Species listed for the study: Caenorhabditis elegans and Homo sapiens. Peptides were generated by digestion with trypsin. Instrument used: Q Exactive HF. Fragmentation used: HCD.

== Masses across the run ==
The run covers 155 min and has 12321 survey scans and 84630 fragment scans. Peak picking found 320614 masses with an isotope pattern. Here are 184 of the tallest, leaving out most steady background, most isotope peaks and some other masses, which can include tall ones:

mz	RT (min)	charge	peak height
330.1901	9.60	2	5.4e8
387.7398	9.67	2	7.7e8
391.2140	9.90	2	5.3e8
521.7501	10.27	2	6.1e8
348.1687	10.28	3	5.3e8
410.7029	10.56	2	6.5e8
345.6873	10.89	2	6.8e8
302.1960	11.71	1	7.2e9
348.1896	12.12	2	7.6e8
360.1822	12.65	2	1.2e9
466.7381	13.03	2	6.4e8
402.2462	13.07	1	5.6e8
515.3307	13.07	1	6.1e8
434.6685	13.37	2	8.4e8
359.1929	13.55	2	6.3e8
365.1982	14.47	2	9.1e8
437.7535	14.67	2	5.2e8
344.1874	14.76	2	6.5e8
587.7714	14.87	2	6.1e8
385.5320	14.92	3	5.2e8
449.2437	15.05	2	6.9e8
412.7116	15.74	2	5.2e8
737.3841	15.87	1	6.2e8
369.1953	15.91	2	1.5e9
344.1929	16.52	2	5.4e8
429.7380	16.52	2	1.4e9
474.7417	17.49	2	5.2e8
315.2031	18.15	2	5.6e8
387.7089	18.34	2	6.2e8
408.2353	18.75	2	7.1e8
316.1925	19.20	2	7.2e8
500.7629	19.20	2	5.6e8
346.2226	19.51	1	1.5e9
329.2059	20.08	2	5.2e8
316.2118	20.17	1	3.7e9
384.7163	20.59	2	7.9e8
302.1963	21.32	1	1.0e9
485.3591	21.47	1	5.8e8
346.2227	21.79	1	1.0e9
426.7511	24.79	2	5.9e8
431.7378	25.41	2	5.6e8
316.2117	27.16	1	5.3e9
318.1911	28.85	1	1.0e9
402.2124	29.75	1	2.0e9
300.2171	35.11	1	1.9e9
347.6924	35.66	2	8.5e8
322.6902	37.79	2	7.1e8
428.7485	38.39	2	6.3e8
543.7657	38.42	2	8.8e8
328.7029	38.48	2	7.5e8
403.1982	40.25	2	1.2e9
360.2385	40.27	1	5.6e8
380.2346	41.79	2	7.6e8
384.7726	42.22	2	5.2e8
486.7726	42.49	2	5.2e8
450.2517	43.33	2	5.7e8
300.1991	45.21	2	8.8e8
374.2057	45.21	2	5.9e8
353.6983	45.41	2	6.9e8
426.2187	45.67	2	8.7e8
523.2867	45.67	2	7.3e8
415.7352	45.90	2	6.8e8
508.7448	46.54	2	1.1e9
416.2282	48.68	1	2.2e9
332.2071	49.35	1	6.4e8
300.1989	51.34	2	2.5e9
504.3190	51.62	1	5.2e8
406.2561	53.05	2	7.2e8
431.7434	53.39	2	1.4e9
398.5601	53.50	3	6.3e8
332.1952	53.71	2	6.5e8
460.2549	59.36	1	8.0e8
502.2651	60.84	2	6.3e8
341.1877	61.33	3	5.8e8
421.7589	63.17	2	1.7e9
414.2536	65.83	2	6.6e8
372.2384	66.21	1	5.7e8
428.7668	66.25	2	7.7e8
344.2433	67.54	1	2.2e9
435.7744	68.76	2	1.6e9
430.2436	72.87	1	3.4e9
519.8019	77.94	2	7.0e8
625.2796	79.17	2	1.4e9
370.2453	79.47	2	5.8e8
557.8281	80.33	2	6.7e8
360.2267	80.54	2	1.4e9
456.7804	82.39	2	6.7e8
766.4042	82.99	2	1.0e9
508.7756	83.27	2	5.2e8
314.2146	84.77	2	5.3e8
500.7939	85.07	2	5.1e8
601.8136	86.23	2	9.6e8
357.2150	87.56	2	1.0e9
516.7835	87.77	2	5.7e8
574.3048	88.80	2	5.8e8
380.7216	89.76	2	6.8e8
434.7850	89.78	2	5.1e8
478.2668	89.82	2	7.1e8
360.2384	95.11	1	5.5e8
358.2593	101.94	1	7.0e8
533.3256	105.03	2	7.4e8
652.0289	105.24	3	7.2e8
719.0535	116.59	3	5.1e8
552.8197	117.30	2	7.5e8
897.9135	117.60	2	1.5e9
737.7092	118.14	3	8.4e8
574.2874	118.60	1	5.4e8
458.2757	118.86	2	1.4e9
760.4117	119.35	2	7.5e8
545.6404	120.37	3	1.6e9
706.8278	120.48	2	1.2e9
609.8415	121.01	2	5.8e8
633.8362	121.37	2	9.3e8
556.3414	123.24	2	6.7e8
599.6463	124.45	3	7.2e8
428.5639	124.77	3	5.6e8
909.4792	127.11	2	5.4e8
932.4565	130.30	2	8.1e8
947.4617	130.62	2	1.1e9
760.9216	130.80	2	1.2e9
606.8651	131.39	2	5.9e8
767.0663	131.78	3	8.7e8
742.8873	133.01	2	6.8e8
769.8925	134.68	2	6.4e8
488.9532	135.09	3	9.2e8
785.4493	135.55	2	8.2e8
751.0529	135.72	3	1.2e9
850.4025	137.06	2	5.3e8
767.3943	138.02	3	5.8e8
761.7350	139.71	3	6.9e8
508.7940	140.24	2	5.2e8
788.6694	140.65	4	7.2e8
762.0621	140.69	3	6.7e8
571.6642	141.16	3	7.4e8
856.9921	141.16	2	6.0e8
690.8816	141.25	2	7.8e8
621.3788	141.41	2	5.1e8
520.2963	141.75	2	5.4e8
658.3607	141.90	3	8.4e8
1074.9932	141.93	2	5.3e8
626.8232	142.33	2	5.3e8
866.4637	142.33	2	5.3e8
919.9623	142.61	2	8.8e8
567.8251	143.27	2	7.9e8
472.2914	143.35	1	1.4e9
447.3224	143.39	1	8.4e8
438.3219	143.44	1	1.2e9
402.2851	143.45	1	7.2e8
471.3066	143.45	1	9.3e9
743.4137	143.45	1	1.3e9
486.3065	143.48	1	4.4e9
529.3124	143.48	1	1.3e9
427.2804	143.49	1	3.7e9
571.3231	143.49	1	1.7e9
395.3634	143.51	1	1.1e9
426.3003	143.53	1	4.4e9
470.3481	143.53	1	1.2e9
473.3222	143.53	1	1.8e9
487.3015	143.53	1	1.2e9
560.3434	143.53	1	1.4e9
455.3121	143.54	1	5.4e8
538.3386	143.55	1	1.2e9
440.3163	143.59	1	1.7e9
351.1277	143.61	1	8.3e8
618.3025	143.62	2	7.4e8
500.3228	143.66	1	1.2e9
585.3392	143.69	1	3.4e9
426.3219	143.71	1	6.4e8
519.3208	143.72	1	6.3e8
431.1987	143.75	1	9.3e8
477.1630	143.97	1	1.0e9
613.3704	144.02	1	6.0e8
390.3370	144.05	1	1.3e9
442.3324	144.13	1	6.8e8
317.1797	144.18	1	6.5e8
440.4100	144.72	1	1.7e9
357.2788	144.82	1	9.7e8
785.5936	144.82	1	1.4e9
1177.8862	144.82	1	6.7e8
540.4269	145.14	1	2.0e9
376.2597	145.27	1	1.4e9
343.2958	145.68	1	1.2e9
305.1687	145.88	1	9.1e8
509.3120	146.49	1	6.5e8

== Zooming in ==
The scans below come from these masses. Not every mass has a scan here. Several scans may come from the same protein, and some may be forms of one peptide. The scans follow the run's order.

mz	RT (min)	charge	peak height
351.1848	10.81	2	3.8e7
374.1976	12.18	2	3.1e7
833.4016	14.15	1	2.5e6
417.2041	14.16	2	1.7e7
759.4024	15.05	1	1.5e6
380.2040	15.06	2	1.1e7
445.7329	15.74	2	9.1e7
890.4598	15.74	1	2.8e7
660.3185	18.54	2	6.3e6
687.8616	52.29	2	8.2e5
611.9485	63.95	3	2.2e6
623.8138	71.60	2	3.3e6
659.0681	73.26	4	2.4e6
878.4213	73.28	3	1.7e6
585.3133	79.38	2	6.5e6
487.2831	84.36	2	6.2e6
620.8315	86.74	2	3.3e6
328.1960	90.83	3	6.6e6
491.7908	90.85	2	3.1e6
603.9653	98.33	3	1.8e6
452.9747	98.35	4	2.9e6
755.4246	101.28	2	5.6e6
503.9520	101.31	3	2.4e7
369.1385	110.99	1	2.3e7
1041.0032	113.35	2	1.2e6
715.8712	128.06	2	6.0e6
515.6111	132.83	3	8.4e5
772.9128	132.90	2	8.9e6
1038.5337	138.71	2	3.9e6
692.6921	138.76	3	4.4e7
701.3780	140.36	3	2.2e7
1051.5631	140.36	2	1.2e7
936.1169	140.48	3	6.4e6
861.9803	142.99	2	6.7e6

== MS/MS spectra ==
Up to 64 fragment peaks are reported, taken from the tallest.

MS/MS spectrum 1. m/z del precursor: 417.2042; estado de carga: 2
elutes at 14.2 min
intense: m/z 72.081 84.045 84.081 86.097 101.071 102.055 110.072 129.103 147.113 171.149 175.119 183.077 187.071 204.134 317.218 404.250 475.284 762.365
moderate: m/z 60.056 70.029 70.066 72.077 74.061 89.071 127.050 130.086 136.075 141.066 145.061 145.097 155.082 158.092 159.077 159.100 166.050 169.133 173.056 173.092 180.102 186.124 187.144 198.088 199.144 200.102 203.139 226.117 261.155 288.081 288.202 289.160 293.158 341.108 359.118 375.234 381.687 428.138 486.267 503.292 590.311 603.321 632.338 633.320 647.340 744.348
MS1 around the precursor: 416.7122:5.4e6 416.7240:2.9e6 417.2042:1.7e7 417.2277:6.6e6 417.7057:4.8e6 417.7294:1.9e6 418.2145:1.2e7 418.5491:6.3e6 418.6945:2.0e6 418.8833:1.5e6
Annotated peaks: 147.113 y1; 204.134 y2; 317.218 y3; 404.250 y4; 475.284 y5; 590.311 y6; 647.340 y7; 762.365 y8; 381.687 y8^2; 187.071 b2; 359.118 b4; 129.103 y1-H2O; 130.086 y1-NH3; 186.124 y2-H2O; 744.348 y8-H2O; 341.108 b4-H2O; 159.077 a2; 288.081 int. N[+0.9840]GD; 84.081 K-NH3 immonium; 86.097 L/I immonium
Best candidate: AN[+0.9840]GDASLGK (confidence 0.99)

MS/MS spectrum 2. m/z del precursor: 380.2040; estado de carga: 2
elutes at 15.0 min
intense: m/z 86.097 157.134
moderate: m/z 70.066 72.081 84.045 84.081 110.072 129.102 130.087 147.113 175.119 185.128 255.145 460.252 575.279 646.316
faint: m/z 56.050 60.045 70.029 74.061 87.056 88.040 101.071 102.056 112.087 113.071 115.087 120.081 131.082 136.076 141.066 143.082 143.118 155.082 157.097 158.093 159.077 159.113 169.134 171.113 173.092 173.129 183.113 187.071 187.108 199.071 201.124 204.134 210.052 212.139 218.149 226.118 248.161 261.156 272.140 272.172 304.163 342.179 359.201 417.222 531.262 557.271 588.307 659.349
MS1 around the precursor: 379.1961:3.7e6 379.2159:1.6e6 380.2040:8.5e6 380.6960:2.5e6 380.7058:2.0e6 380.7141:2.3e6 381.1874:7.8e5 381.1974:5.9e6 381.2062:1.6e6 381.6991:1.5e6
Annotated peaks: 175.119 y1; 272.172 y2; 359.201 y3; 460.252 y4; 575.279 y5; 646.316 y6; 185.128 b2; 158.093 y1-NH3; 255.145 y2-NH3; 342.179 y3-NH3; 557.271 y5-H2O; 157.134 a2; 159.077 int. AD-CO; 187.071 int. AD; 60.045 S immonium; 70.066 P immonium; 74.061 T immonium; 86.097 L/I immonium; 88.040 D immonium; 112.087 R-NH3 immonium
Best candidate: LADTSPR (confidence 0.98)

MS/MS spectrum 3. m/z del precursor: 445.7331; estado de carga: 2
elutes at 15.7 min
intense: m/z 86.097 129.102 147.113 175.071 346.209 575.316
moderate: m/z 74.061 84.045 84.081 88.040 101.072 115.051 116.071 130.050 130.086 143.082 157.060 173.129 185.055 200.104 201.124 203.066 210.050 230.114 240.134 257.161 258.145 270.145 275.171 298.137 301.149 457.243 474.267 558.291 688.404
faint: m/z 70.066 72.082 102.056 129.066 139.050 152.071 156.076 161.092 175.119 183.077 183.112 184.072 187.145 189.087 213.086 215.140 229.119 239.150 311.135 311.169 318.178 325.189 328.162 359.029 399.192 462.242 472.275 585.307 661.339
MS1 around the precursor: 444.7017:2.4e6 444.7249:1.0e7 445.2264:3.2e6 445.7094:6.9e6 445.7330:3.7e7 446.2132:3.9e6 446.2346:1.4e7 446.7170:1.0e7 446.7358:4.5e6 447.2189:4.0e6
Annotated peaks: 147.113 y1; 275.171 y2; 346.209 y3; 474.267 y4; 575.316 y5; 688.404 y6; 203.066 b2; 129.102 y1-H2O; 130.086 y1-NH3; 257.161 y2-H2O; 258.145 y2-NH3; 457.243 y4-NH3; 558.291 y5-NH3; 185.055 b2-H2O; 298.137 b3-H2O; 399.192 b4-H2O; 88.040 a1; 175.071 a2; 173.129 int. SL-CO; 183.112 int. SL-H2O; 187.145 int. LT-CO; 200.104 int. QA; 201.124 int. SL; 215.140 int. LT; 230.114 int. TQ; 301.149 int. TQA; 328.162 int. QAQ; 74.061 T immonium; 84.045 Q-NH3 immonium; 84.081 K-NH3 immonium; 86.097 L/I immonium; 101.072 Q immonium
Best candidate: DSLTQAQK (confidence 0.99)

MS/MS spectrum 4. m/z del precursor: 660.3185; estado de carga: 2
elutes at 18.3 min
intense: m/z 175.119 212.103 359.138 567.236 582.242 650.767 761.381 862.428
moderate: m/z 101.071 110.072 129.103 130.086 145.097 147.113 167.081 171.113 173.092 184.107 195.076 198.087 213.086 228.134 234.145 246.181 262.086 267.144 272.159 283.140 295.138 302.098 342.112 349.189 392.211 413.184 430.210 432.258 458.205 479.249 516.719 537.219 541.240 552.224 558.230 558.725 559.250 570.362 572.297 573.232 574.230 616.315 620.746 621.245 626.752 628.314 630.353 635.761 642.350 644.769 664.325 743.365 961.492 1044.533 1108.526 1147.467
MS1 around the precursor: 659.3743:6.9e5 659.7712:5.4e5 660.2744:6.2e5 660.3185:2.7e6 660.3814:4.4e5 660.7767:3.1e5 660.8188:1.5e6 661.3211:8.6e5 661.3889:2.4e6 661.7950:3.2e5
Annotated peaks: 147.113 y1; 234.145 y2; 392.211 y4; 479.249 y5; 664.325 y7; 761.381 y8; 862.428 y9; 961.492 y10; 1108.526 y11; 212.103 b2; 359.138 b3; 458.205 b4; 559.250 b5; 129.103 y1-H2O; 130.086 y1-NH3; 743.365 y8-H2O; 1044.533 y11-CH4SO; 195.076 b2-NH3; 295.138 b3-CH4SO; 342.112 b3-NH3; 541.240 b5-H2O; 184.107 a2; 430.210 a4; 628.314 prec-CH4SO^2; 262.086 int. NM[+15.9949]; 283.140 int. PGQ; 101.071 Q immonium
Best candidate: PNM[+15.9949]VTPGQSSASK (confidence 0.99)

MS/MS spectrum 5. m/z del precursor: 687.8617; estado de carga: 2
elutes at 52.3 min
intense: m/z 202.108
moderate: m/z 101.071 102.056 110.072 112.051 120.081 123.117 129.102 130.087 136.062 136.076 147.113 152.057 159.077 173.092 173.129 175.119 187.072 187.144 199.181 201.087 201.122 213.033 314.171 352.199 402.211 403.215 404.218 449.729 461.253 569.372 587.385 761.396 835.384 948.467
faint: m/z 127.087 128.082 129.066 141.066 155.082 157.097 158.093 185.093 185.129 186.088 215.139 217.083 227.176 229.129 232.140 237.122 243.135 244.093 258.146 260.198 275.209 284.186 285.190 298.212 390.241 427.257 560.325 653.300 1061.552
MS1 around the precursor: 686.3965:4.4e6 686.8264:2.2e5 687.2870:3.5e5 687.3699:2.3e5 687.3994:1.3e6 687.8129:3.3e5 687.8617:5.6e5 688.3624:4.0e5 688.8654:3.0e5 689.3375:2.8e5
Annotated peaks: 147.113 y1; 275.209 y2; 390.241 y3; 835.384 y7; 948.467 y8; 1061.552 y9; 201.087 b2; 314.171 b3; 427.257 b4; 129.102 y1-H2O; 130.087 y1-NH3; 173.092 a2; 102.056 E immonium
Best candidate: AELLLSDNEDKK (confidence 0.99)

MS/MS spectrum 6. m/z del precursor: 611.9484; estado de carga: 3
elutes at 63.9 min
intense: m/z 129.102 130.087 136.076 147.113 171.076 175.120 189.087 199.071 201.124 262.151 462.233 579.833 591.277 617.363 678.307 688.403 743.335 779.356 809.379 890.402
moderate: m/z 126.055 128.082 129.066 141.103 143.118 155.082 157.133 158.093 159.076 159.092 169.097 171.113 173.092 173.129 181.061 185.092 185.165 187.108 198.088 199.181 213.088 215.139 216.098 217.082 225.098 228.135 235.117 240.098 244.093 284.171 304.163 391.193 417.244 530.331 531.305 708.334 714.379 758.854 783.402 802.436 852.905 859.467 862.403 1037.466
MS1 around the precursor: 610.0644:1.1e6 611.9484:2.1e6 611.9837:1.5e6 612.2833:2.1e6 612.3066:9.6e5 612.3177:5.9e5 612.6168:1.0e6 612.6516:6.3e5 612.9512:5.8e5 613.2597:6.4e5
Annotated peaks: 175.120 y1; 262.151 y2; 391.193 y3; 462.233 y4; 591.277 y5; 678.307 y6; 779.356 y7; 708.334 y12^2; 758.854 y13^2; 809.379 y14^2; 852.905 y15^2; 217.082 b2; 158.093 y1-NH3; 199.071 b2-H2O; 743.335 b7-H2O; 890.402 b8-H2O; 1037.466 b9-H2O; 189.087 a2
Best candidate: ESTTGREFFTSEAESR (confidence 0.99)

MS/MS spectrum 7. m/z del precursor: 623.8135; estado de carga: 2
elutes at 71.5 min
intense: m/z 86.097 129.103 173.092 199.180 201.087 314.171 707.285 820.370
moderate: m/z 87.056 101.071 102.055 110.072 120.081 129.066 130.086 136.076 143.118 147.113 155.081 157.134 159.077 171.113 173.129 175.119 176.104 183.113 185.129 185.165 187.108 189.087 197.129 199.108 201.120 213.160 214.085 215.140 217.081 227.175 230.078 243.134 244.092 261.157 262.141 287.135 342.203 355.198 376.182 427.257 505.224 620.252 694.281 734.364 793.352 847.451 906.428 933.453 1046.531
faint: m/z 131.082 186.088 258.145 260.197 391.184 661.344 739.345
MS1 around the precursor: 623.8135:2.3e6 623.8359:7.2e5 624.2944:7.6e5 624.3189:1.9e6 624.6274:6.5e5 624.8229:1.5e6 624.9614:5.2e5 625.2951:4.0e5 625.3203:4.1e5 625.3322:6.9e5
Relative to scan 5, the neutral mass is about 128.10 Da lighter. Shared peaks include scan 5's b2, b3, b4 and y1. Moved by the same mass: that scan's y3 to 262.141 (y2 here), y7 to 707.285 (y6 here), y8 to 820.370 (y7 here), y9 to 933.453 (y8 here).
Annotated peaks: 147.113 y1; 262.141 y2; 391.184 y3; 505.224 y4; 620.252 y5; 707.285 y6; 820.370 y7; 933.453 y8; 1046.531 y9; 201.087 b2; 314.171 b3; 427.257 b4; 129.103 y1-H2O; 130.086 y1-NH3; 173.092 a2; 199.180 int. LL-CO; 215.140 int. EL-CO; 227.175 int. LL; 230.078 int. DN; 243.134 int. EL; 244.092 int. NE; 86.097 L/I immonium; 87.056 N immonium; 102.055 E immonium
Best candidate: AELLLSDNEDK (confidence 0.99)
Further peaks fit a co-eluting peptide: TGQLLSTAVDNK (2+), giving 159.077 b2; 261.157 y2; 287.135 b3; 376.182 y3; 734.364 y7; 847.451 y8

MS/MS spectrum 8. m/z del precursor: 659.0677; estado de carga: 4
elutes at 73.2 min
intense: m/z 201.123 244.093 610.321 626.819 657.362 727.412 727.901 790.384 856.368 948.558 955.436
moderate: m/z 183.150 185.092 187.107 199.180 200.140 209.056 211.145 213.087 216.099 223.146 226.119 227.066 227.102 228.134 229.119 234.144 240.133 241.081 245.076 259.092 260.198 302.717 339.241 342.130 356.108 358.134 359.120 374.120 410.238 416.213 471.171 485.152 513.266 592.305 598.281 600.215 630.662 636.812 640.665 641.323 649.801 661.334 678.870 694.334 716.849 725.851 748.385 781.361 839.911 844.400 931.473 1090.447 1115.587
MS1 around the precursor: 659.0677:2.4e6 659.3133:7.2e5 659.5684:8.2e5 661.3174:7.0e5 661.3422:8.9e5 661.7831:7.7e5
Annotated peaks: 416.213 y4; 513.266 y5; 610.321 y6; 948.558 y9; 661.334 y12^2; 725.851 y13^2; 790.384 y14^2; 839.911 y15^2; 598.281 b5; 856.368 b7; 955.436 b8; 592.305 y6-H2O; 716.849 y13-H2O^2; 240.133 b2-NH3; 339.241 int. PLK; 342.130 int. PED; 356.108 int. EDE-H2O; 374.120 int. EDE; 471.171 int. PEDE; 600.215 int. PEDEE
Best candidate: KQPEDEEVVEEEDEPLKPPPGDK (confidence 0.90)

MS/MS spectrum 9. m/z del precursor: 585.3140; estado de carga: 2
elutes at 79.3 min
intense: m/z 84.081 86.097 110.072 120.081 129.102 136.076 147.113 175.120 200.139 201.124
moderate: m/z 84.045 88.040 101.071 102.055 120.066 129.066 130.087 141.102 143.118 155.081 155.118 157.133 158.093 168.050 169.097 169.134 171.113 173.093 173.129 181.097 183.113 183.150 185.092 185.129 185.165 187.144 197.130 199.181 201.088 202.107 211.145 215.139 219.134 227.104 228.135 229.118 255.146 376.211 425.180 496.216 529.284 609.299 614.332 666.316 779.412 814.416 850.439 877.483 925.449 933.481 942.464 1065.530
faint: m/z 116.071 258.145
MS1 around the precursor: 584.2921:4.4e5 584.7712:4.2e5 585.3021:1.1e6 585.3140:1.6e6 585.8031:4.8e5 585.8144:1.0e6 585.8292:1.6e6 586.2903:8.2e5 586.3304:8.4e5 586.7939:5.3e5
Annotated peaks: 120.066 y1; 219.134 y2; 425.180 b4; 496.216 b5; 609.299 b6; 666.316 b7; 779.412 b8; 850.439 b9; 102.055 y1-H2O; 201.124 y2-H2O; 933.481 b10-H2O; 84.045 E-H2O immonium; 86.097 L/I immonium; 110.072 H immonium
Best candidate: ASHEAIGLATVT (confidence 0.99)

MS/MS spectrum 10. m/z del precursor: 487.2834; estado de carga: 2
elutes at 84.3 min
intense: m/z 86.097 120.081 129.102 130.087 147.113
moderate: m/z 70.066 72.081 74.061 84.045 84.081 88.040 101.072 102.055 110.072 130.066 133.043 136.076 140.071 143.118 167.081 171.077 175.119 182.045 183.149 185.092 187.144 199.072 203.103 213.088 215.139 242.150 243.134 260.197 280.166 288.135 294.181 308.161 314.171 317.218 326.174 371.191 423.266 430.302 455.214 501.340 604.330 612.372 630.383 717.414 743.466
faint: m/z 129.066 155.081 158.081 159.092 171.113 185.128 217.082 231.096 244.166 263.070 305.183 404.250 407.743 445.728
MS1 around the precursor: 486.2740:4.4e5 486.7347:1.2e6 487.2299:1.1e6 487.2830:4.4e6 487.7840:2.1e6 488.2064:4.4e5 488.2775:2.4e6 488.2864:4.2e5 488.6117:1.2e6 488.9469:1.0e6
Annotated peaks: 147.113 y1; 260.197 y2; 317.218 y3; 430.302 y4; 501.340 y5; 630.383 y6; 743.466 y7; 231.096 b2; 129.102 y1-H2O; 130.087 y1-NH3; 612.372 y6-H2O; 213.088 b2-H2O; 326.174 b3-H2O; 455.214 b4-H2O; 102.055 a1; 203.103 a2; 143.118 int. IG-CO; 171.113 int. IG; 185.128 int. AI; 187.144 int. TL-CO; 215.139 int. TL; 242.150 int. AIG; 243.134 int. LE; 314.171 int. LEA; 371.191 int. EAIG; 74.061 T immonium; 84.045 E-H2O immonium; 84.081 K-NH3 immonium; 86.097 L/I immonium
Best candidate: ETLEAIGIK (confidence 0.99)

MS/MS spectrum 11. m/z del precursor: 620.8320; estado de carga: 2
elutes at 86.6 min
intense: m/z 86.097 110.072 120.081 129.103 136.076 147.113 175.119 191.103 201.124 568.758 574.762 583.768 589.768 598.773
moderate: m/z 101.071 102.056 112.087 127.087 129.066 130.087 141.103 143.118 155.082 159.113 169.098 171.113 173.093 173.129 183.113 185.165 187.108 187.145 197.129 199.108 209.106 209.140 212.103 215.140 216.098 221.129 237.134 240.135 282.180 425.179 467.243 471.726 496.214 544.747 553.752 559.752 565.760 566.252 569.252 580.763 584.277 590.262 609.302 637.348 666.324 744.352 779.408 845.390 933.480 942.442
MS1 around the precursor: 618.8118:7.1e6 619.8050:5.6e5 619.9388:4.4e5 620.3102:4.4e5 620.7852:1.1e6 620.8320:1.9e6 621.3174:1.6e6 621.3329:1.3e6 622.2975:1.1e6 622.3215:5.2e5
Against scan 9, the neutral mass is about 71.04 Da heavier. Shared peaks include scan 9's b4, b5, b6, b7 and b8. Shifted by that mass: that scan's y1 to 191.103 (y2 here).
Annotated peaks: 191.103 y2; 425.179 b4; 496.214 b5; 609.302 b6; 666.324 b7; 779.408 b8; 173.093 y2-H2O; 933.480 b10-H2O; 467.243 b10-H2O^2; 86.097 L/I immonium; 102.056 E immonium; 110.072 H immonium
Best candidate: ASHEAIGLATVTA (confidence 0.99)

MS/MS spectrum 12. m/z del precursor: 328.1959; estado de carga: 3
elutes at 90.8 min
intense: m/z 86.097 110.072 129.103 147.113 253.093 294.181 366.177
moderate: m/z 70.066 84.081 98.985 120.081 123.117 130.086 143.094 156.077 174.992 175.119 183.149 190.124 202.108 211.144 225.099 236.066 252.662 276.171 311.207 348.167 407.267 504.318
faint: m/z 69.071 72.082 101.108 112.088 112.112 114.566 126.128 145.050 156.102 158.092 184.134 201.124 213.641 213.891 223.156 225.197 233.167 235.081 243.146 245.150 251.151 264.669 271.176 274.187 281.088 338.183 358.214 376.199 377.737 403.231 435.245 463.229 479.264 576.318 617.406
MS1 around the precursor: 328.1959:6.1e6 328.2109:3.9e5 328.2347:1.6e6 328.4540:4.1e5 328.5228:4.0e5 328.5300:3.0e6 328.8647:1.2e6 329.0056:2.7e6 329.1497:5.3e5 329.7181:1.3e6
Annotated peaks: 147.113 y1; 294.181 y2; 407.267 y3; 504.318 y4; 252.662 y4^2; 617.406 y5; 377.737 y6^2; 435.245 y7^2; 366.177 b3; 479.264 b4; 576.318 b5; 129.103 y1-H2O; 130.086 y1-NH3; 276.171 y2-H2O; 348.167 b3-H2O; 201.124 a2; 338.183 a3; 183.149 int. IP-CO; 211.144 int. IP; 223.156 int. HI-CO; 225.099 int. N[+0.9840]H-CO; 251.151 int. HI; 253.093 int. N[+0.9840]H; 358.214 int. PIF; 463.229 int. N[+0.9840]HIP; 70.066 P immonium; 84.081 K-NH3 immonium; 86.097 L/I immonium; 101.108 K immonium; 110.072 H immonium; 120.081 F immonium
Best candidate: LN[+0.9840]HIPIFK (confidence 0.99)

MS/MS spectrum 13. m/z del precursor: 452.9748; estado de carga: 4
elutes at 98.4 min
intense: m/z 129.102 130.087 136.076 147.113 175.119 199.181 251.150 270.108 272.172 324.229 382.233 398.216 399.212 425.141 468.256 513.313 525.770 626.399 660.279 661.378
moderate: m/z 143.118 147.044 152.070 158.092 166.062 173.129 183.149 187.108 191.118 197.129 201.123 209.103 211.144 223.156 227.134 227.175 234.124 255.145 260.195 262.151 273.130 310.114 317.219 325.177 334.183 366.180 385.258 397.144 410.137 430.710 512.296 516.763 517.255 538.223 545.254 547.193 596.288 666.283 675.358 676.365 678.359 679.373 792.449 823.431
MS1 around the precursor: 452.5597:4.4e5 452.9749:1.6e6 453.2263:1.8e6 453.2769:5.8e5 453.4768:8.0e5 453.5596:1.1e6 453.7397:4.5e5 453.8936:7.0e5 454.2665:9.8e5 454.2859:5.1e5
Annotated peaks: 175.119 y1; 272.172 y2; 385.258 y3; 513.313 y4; 626.399 y5; 382.233 y6^2; 468.256 y8^2; 525.770 y9^2; 251.150 b2; 398.216 b3; 545.254 b4; 273.130 b4^2; 660.279 b5; 158.092 y1-NH3; 255.145 y2-NH3; 516.763 y9-H2O^2; 517.255 y9-NH3^2; 223.156 a2; 183.149 int. IP-CO; 211.144 int. IP; 310.114 int. GDH; 410.137 int. FM[+15.9949]D; 425.141 int. DGDH; 547.193 int. HFM[+15.9949]D
Best candidate: IHFM[+15.9949]DVDGDHLQIPR (confidence 0.99)

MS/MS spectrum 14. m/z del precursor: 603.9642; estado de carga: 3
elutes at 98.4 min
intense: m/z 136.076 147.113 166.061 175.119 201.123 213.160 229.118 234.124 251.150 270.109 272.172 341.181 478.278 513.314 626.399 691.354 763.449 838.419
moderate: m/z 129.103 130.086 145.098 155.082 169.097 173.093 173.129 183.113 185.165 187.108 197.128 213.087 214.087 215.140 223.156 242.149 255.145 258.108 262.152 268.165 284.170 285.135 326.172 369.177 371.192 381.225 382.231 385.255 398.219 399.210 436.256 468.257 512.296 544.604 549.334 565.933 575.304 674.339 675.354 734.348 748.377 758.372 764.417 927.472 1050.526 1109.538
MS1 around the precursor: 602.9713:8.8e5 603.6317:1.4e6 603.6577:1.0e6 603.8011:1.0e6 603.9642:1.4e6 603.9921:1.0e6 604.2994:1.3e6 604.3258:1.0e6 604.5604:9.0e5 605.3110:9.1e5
Annotated peaks: 175.119 y1; 272.172 y2; 385.255 y3; 513.314 y4; 626.399 y5; 382.231 y6^2; 468.257 y8^2; 1050.526 y9; 575.304 y10^2; 565.933 y14^3; 251.150 b2; 398.219 b3; 255.145 y2-NH3; 223.156 a2
Best candidate: IHFM[+15.9949]DVDGDHLQIPR as its M+1 isotope (confidence 0.99)

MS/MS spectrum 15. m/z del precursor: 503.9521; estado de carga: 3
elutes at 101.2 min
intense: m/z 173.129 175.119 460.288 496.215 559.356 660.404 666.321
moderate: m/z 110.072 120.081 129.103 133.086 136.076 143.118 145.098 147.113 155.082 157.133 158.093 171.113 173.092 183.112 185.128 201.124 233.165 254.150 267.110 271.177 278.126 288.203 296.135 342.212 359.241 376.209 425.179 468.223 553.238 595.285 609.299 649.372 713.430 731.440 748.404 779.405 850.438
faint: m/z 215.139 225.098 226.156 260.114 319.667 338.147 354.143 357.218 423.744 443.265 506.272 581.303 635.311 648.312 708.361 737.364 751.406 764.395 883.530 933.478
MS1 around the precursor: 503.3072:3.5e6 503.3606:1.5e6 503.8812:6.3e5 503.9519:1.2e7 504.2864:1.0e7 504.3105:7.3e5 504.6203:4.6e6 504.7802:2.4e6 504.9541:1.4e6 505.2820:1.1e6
Against scan 11, the neutral mass is about 269.19 Da heavier. The peaks in common include that scan's b4, b5, b6, b7 and b8. Moved by the same mass: scan 11's y2 to 460.288 (y4 here).
Annotated peaks: 175.119 y1; 288.203 y2; 359.241 y3; 460.288 y4; 559.356 y5; 660.404 y6; 731.440 y7; 296.135 b3; 425.179 b4; 496.215 b5; 609.299 b6; 666.321 b7; 779.405 b8; 850.438 b9; 158.093 y1-NH3; 271.177 y2-NH3; 342.212 y3-NH3; 443.265 y4-NH3; 713.430 y7-H2O; 357.218 y7-H2O^2; 883.530 y9-H2O; 278.126 b3-H2O; 648.312 b7-H2O; 933.478 b10-H2O; 468.223 a5; 581.303 a6; 751.406 a8; 143.118 int. IG-CO; 145.098 int. AT-CO; 155.082 int. AT-H2O; 157.133 int. AI-CO; 171.113 int. IG; 173.092 int. AT; 173.129 int. TV-CO; 183.112 int. TV-H2O; 185.128 int. AI; 201.124 int. TV; 225.098 int. SH; 267.110 int. HE; 338.147 int. HEA; 354.143 int. SHE; 110.072 H immonium
Best candidate: ASHEAIGLATVTALR (confidence 0.99)

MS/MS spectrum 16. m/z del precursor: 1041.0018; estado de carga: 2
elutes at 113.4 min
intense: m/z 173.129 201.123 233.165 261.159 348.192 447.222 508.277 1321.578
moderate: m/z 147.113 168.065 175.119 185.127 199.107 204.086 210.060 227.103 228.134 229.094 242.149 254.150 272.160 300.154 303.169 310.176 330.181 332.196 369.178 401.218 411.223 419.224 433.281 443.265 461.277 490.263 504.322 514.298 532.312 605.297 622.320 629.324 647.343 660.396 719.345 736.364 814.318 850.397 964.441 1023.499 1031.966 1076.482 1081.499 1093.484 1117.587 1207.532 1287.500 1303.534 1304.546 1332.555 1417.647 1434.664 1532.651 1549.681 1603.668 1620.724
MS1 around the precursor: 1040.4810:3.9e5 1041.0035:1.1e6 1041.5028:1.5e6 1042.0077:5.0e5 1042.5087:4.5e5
Annotated peaks: 147.113 y1; 310.176 y2; 411.223 y3; 508.277 y4; 622.320 y5; 736.364 y6; 850.397 y7; 964.441 y8; 1093.484 y9; 1207.532 y10; 1321.578 y11; 1434.664 y12; 1549.681 y13; 1620.724 y14; 201.123 b2; 348.192 b3; 461.277 b4; 532.312 b5; 647.343 b6; 490.263 y4-H2O; 605.297 y5-NH3; 1304.546 y11-NH3; 1417.647 y12-NH3; 1532.651 y13-NH3; 330.181 b3-H2O; 443.265 b4-H2O; 514.298 b5-H2O; 629.324 b6-H2O; 173.129 a2; 433.281 a4; 185.127 int. LA; 199.107 int. PT; 228.134 int. IN; 229.094 int. NN; 233.165 int. IF-CO; 261.159 int. IF; 300.154 int. LAD; 332.196 int. FLA; 447.222 int. FLAD
Best candidate: SIFLADINNENNNNPTYK (confidence 0.99)

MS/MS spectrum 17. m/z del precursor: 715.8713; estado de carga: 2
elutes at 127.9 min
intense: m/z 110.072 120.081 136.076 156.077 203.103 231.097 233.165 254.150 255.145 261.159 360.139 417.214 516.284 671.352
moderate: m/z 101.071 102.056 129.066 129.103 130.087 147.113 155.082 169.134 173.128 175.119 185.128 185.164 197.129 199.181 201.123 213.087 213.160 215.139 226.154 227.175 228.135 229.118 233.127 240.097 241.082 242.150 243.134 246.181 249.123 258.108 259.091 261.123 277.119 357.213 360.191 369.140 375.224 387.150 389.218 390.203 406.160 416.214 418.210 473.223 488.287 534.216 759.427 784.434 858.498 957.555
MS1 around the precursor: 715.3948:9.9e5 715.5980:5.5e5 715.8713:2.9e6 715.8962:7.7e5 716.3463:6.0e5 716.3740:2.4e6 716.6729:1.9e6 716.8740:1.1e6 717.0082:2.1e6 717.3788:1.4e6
Annotated peaks: 156.077 y1; 255.145 y2; 418.210 y3; 671.352 y6; 784.434 y7; 261.159 b2; 390.203 b3; 233.165 a2; 254.150 int. PGV; 369.140 int. EEQ-H2O; 387.150 int. EEQ; 406.160 int. FEE; 417.214 int. PGVY; 516.284 int. PGVYV; 534.216 int. FEEQ; 101.071 Q immonium; 102.056 E immonium; 110.072 H immonium; 120.081 F immonium; 136.076 Y immonium
Best candidate: LFEEQIPGVYVH (confidence 0.99)

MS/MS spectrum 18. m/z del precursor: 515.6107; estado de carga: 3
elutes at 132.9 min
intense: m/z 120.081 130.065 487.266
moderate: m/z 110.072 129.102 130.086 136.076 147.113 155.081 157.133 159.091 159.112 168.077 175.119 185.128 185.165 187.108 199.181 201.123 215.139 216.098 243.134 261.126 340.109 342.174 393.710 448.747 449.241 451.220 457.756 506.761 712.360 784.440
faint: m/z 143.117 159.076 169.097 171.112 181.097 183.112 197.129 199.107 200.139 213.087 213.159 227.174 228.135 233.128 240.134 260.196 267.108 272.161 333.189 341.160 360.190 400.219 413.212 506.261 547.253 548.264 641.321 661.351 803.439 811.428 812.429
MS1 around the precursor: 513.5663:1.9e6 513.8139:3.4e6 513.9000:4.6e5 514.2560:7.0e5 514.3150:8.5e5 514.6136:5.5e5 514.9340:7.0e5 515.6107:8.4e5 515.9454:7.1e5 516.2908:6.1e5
Annotated peaks: 147.113 y1; 333.189 y2; 487.266 y4; 784.440 y7; 216.098 b2; 400.219 b4; 547.253 b5; 129.102 y1-H2O; 130.086 y1-NH3; 159.091 W immonium
Best candidate: TNLAM[+15.9949]LTPTVPGWK (confidence 0.99)

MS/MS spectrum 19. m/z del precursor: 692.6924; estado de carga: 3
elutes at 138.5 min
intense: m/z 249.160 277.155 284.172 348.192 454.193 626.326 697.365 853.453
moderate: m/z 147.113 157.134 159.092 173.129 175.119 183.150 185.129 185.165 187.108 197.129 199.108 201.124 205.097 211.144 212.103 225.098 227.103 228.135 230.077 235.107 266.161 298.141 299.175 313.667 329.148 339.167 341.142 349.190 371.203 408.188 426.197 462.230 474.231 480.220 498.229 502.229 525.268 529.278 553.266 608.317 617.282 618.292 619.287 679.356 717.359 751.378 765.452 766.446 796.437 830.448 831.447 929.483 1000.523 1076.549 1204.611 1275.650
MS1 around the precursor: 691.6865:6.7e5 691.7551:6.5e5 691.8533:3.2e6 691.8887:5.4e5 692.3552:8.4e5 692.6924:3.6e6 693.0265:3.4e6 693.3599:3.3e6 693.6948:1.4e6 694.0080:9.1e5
Annotated peaks: 147.113 y1; 284.172 y2; 371.203 y3; 529.278 y5; 626.326 y6; 313.667 y6^2; 697.365 y7; 349.190 y7^2; 796.437 y8; 853.453 y9; 1000.523 y10; 1204.611 y12; 1275.650 y13; 751.378 y15^2; 277.155 b2; 348.192 b3; 929.483 b9; 1076.549 b10; 266.161 y2-H2O; 608.317 y6-H2O; 679.356 y7-H2O; 249.160 a2; 157.134 int. AI-CO; 185.129 int. AI; 199.108 int. PE-CO; 205.097 int. GF; 212.103 int. NP; 225.098 int. SH; 227.103 int. PE; 228.135 int. IN; 235.107 int. YA; 298.141 int. PEA; 480.220 int. PGTSH; 502.229 int. PEAGF
Best candidate: LYAINPEAGFFGVAPGTSHK (confidence 0.99)

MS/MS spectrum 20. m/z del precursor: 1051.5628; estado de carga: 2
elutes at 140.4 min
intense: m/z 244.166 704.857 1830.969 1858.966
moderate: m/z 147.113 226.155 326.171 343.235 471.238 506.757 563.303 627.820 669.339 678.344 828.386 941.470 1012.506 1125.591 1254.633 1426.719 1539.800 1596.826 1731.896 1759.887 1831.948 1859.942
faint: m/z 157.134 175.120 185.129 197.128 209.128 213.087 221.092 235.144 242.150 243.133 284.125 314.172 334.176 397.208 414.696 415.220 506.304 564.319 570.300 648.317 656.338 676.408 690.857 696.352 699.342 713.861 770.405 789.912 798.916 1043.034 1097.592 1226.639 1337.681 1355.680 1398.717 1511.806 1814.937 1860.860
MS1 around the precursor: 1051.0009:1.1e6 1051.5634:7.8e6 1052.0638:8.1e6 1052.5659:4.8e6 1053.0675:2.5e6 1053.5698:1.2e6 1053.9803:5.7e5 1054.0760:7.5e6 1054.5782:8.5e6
Annotated peaks: 147.113 y1; 244.166 y2; 343.235 y3; 676.408 y6; 570.300 b6; 699.342 b7; 828.386 b8; 941.470 b9; 1012.506 b10; 506.757 b10^2; 1125.591 b11; 563.303 b11^2; 1254.633 b12; 627.820 b12^2; 1355.680 b13; 678.344 b13^2; 1426.719 b14; 713.861 b14^2; 1539.800 b15; 770.405 b15^2; 1596.826 b16; 798.916 b16^2; 1759.887 b17; 1858.966 b18; 226.155 y2-H2O; 1337.681 b13-H2O; 669.339 b13-H2O^2; 704.857 b14-H2O^2; 789.912 b16-H2O^2; 1097.592 a11; 1226.639 a12; 1398.717 a14; 1511.806 a15; 1731.896 a17; 1830.969 a18; 157.134 int. IA-CO; 185.129 int. IA; 197.128 int. VP; 221.092 int. GY; 242.150 int. AIG; 243.133 int. EI; 314.172 int. EIA; 334.176 int. IGY; 415.220 int. AIET
Best candidate: RVAGGEEEIAIETAIGYVPK (confidence 0.99)

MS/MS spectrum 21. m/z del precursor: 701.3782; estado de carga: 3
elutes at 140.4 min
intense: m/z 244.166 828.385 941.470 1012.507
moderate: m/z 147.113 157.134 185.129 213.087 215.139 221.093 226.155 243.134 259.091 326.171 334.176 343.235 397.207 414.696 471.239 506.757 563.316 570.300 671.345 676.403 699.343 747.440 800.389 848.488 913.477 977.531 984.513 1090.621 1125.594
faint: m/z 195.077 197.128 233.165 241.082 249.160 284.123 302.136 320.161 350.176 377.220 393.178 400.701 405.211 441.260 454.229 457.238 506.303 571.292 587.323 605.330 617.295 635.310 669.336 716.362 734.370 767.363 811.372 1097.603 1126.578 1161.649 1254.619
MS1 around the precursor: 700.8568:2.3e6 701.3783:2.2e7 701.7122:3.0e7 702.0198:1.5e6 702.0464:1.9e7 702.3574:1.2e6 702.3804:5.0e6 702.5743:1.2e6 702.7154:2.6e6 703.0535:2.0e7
The same neutral mass as scan 20, at another charge and at about the same time. Recurring here: that scan's b9, b10, b10^2, b11, y1, y2, y3 and y6.
Annotated peaks: 147.113 y1; 244.166 y2; 343.235 y3; 563.316 y5; 676.403 y6; 747.440 y7; 848.488 y8; 977.531 y9; 1090.621 y10; 1161.649 y11; 441.260 b5; 570.300 b6; 699.343 b7; 350.176 b7^2; 828.385 b8; 414.696 b8^2; 941.470 b9; 471.239 b9^2; 1012.507 b10; 506.757 b10^2; 1125.594 b11; 226.155 y2-H2O; 669.336 b13-H2O^2; 671.345 a7; 800.389 a8; 913.477 a9; 984.513 a10; 1097.603 a11; 157.134 int. IA-CO; 185.129 int. IA; 197.128 int. VP; 215.139 int. EI-CO; 221.093 int. GY; 241.082 int. EE-H2O; 243.134 int. EI; 259.091 int. EE; 284.123 int. ETA-H2O; 302.136 int. ETA; 320.161 int. GYV; 334.176 int. IGY; 405.211 int. AIGY
Best candidate: RVAGGEEEIAIETAIGYVPK (confidence 0.99)

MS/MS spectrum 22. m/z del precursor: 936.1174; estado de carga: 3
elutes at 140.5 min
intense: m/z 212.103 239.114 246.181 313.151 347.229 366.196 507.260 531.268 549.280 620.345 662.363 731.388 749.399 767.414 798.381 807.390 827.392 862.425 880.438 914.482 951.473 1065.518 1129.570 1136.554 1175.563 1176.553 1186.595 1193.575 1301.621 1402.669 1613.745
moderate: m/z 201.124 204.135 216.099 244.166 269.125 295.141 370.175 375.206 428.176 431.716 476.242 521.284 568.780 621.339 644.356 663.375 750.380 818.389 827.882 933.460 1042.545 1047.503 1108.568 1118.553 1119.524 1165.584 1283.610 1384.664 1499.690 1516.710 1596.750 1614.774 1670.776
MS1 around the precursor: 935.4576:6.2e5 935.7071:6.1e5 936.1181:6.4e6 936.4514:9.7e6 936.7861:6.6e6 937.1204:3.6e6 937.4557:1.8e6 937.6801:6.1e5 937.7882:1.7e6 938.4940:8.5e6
Annotated peaks: nothing assigned
Best candidate: unidentified

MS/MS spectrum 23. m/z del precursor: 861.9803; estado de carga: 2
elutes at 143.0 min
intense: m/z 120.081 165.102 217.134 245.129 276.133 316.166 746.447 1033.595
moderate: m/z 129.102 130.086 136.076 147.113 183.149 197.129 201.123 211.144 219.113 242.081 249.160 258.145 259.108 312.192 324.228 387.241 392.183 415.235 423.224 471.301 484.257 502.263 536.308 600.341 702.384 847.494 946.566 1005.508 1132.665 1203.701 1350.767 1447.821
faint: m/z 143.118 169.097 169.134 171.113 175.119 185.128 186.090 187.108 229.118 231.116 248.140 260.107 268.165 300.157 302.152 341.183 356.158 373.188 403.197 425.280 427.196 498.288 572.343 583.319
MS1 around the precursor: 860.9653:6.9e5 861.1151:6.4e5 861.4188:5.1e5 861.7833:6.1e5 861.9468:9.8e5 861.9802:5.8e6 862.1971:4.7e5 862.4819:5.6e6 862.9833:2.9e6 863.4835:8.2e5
Annotated peaks: 147.113 y1; 423.224 y3; 536.308 y4; 746.447 y6; 847.494 y7; 946.566 y8; 1033.595 y9; 1132.665 y10; 1203.701 y11; 1350.767 y12; 276.133 b2; 373.188 b3; 129.102 y1-H2O; 130.086 y1-NH3; 258.145 y2-H2O; 259.108 b2-NH3; 356.158 b3-NH3; 248.140 a2; 143.118 int. AV-CO; 169.097 int. VS-H2O; 171.113 int. AV; 183.149 int. PI-CO; 187.108 int. VS; 201.123 int. VT; 211.144 int. PI; 217.134 int. PF-CO; 219.113 int. FA; 245.129 int. PF; 312.192 int. TPI; 316.166 int. PFA; 324.228 int. PII; 415.235 int. PFAV; 425.280 int. TPII; 471.301 int. PIIF; 502.263 int. PFAVS; 600.341 int. PIIFE; 120.081 F immonium
Best candidate: FQPFAVSVTPIIFEK (confidence 0.99)

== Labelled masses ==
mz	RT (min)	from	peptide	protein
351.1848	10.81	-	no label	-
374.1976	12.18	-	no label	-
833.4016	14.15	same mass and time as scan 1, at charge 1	AN[+0.9840]GDASLGK	aldo-2
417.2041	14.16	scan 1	AN[+0.9840]GDASLGK	aldo-2
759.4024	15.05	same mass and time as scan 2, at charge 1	LADTSPR	zyg-9
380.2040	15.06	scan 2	LADTSPR	zyg-9
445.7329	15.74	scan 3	DSLTQAQK	aldo-2
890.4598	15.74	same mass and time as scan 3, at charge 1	DSLTQAQK	aldo-2
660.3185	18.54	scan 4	PNM[+15.9949]VTPGQSSASK	aldo-2
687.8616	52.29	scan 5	AELLLSDNEDKK	zyg-9
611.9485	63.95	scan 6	ESTTGREFFTSEAESR	srp-2
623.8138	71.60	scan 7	AELLLSDNEDK	zyg-9
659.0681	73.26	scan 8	KQPEDEEVVEEEDEPLKPPPGDK	zyg-9
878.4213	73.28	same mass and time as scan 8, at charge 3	KQPEDEEVVEEEDEPLKPPPGDK	zyg-9
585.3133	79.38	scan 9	ASHEAIGLATVT	aldo-2
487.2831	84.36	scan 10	ETLEAIGIK	srp-2
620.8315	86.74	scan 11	ASHEAIGLATVTA	aldo-2
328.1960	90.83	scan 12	LN[+0.9840]HIPIFK	pck-1
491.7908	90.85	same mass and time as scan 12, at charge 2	LN[+0.9840]HIPIFK	pck-1
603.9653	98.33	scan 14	IHFM[+15.9949]DVDGDHLQIPR as its M+1 isotope	ppt-1
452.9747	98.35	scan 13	IHFM[+15.9949]DVDGDHLQIPR	ppt-1
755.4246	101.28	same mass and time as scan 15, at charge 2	ASHEAIGLATVTALR	aldo-2
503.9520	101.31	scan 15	ASHEAIGLATVTALR	aldo-2
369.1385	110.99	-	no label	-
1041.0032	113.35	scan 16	SIFLADINNENNNNPTYK	ppt-1
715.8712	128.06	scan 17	LFEEQIPGVYVH	ppt-1
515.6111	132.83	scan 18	TNLAM[+15.9949]LTPTVPGWK	pck-1
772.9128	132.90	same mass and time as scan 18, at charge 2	TNLAM[+15.9949]LTPTVPGWK	pck-1
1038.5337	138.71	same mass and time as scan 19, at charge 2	LYAINPEAGFFGVAPGTSHK	pck-1
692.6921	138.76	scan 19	LYAINPEAGFFGVAPGTSHK	pck-1
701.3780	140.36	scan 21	RVAGGEEEIAIETAIGYVPK	pck-1
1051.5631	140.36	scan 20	RVAGGEEEIAIETAIGYVPK	pck-1
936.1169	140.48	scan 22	no label	-
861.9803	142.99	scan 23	FQPFAVSVTPIIFEK	zyg-9

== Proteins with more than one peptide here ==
- Scans 1, 3, 4, 9, 11 and 15: 6 peptides of Fructose-bisphosphate aldolase 2 (aldo-2, P46563). These scans cover residues 10-17, 234-261 and 337-345 of its 366 residues.
- Scans 2, 5, 7, 8 and 23: 5 peptides of Zygote defective protein 9 (zyg-9, G5EEM5). These scans cover residues 379-393, 559-581, 602-613 and 674-680 of its 1415 residues.
- Scans 6 and 10: 2 peptides of Serpin domain-containing protein (srp-2, O17365). These scans cover residues 170-185 and 271-279 of its 359 residues.
- Scans 12, 18, 19, 20 and 21: 4 peptides of Phosphoenolpyruvate carboxykinase [GTP] (pck-1, O44906). These scans cover residues 27-34, 309-322, 341-360 and 570-589 of its 651 residues.
- Scans 13, 14, 16 and 17: 3 peptides of Palmitoyl-protein thioesterase 1 (ppt-1, Q20390). These scans cover residues 49-60, 190-207 and 271-285 of its 298 residues.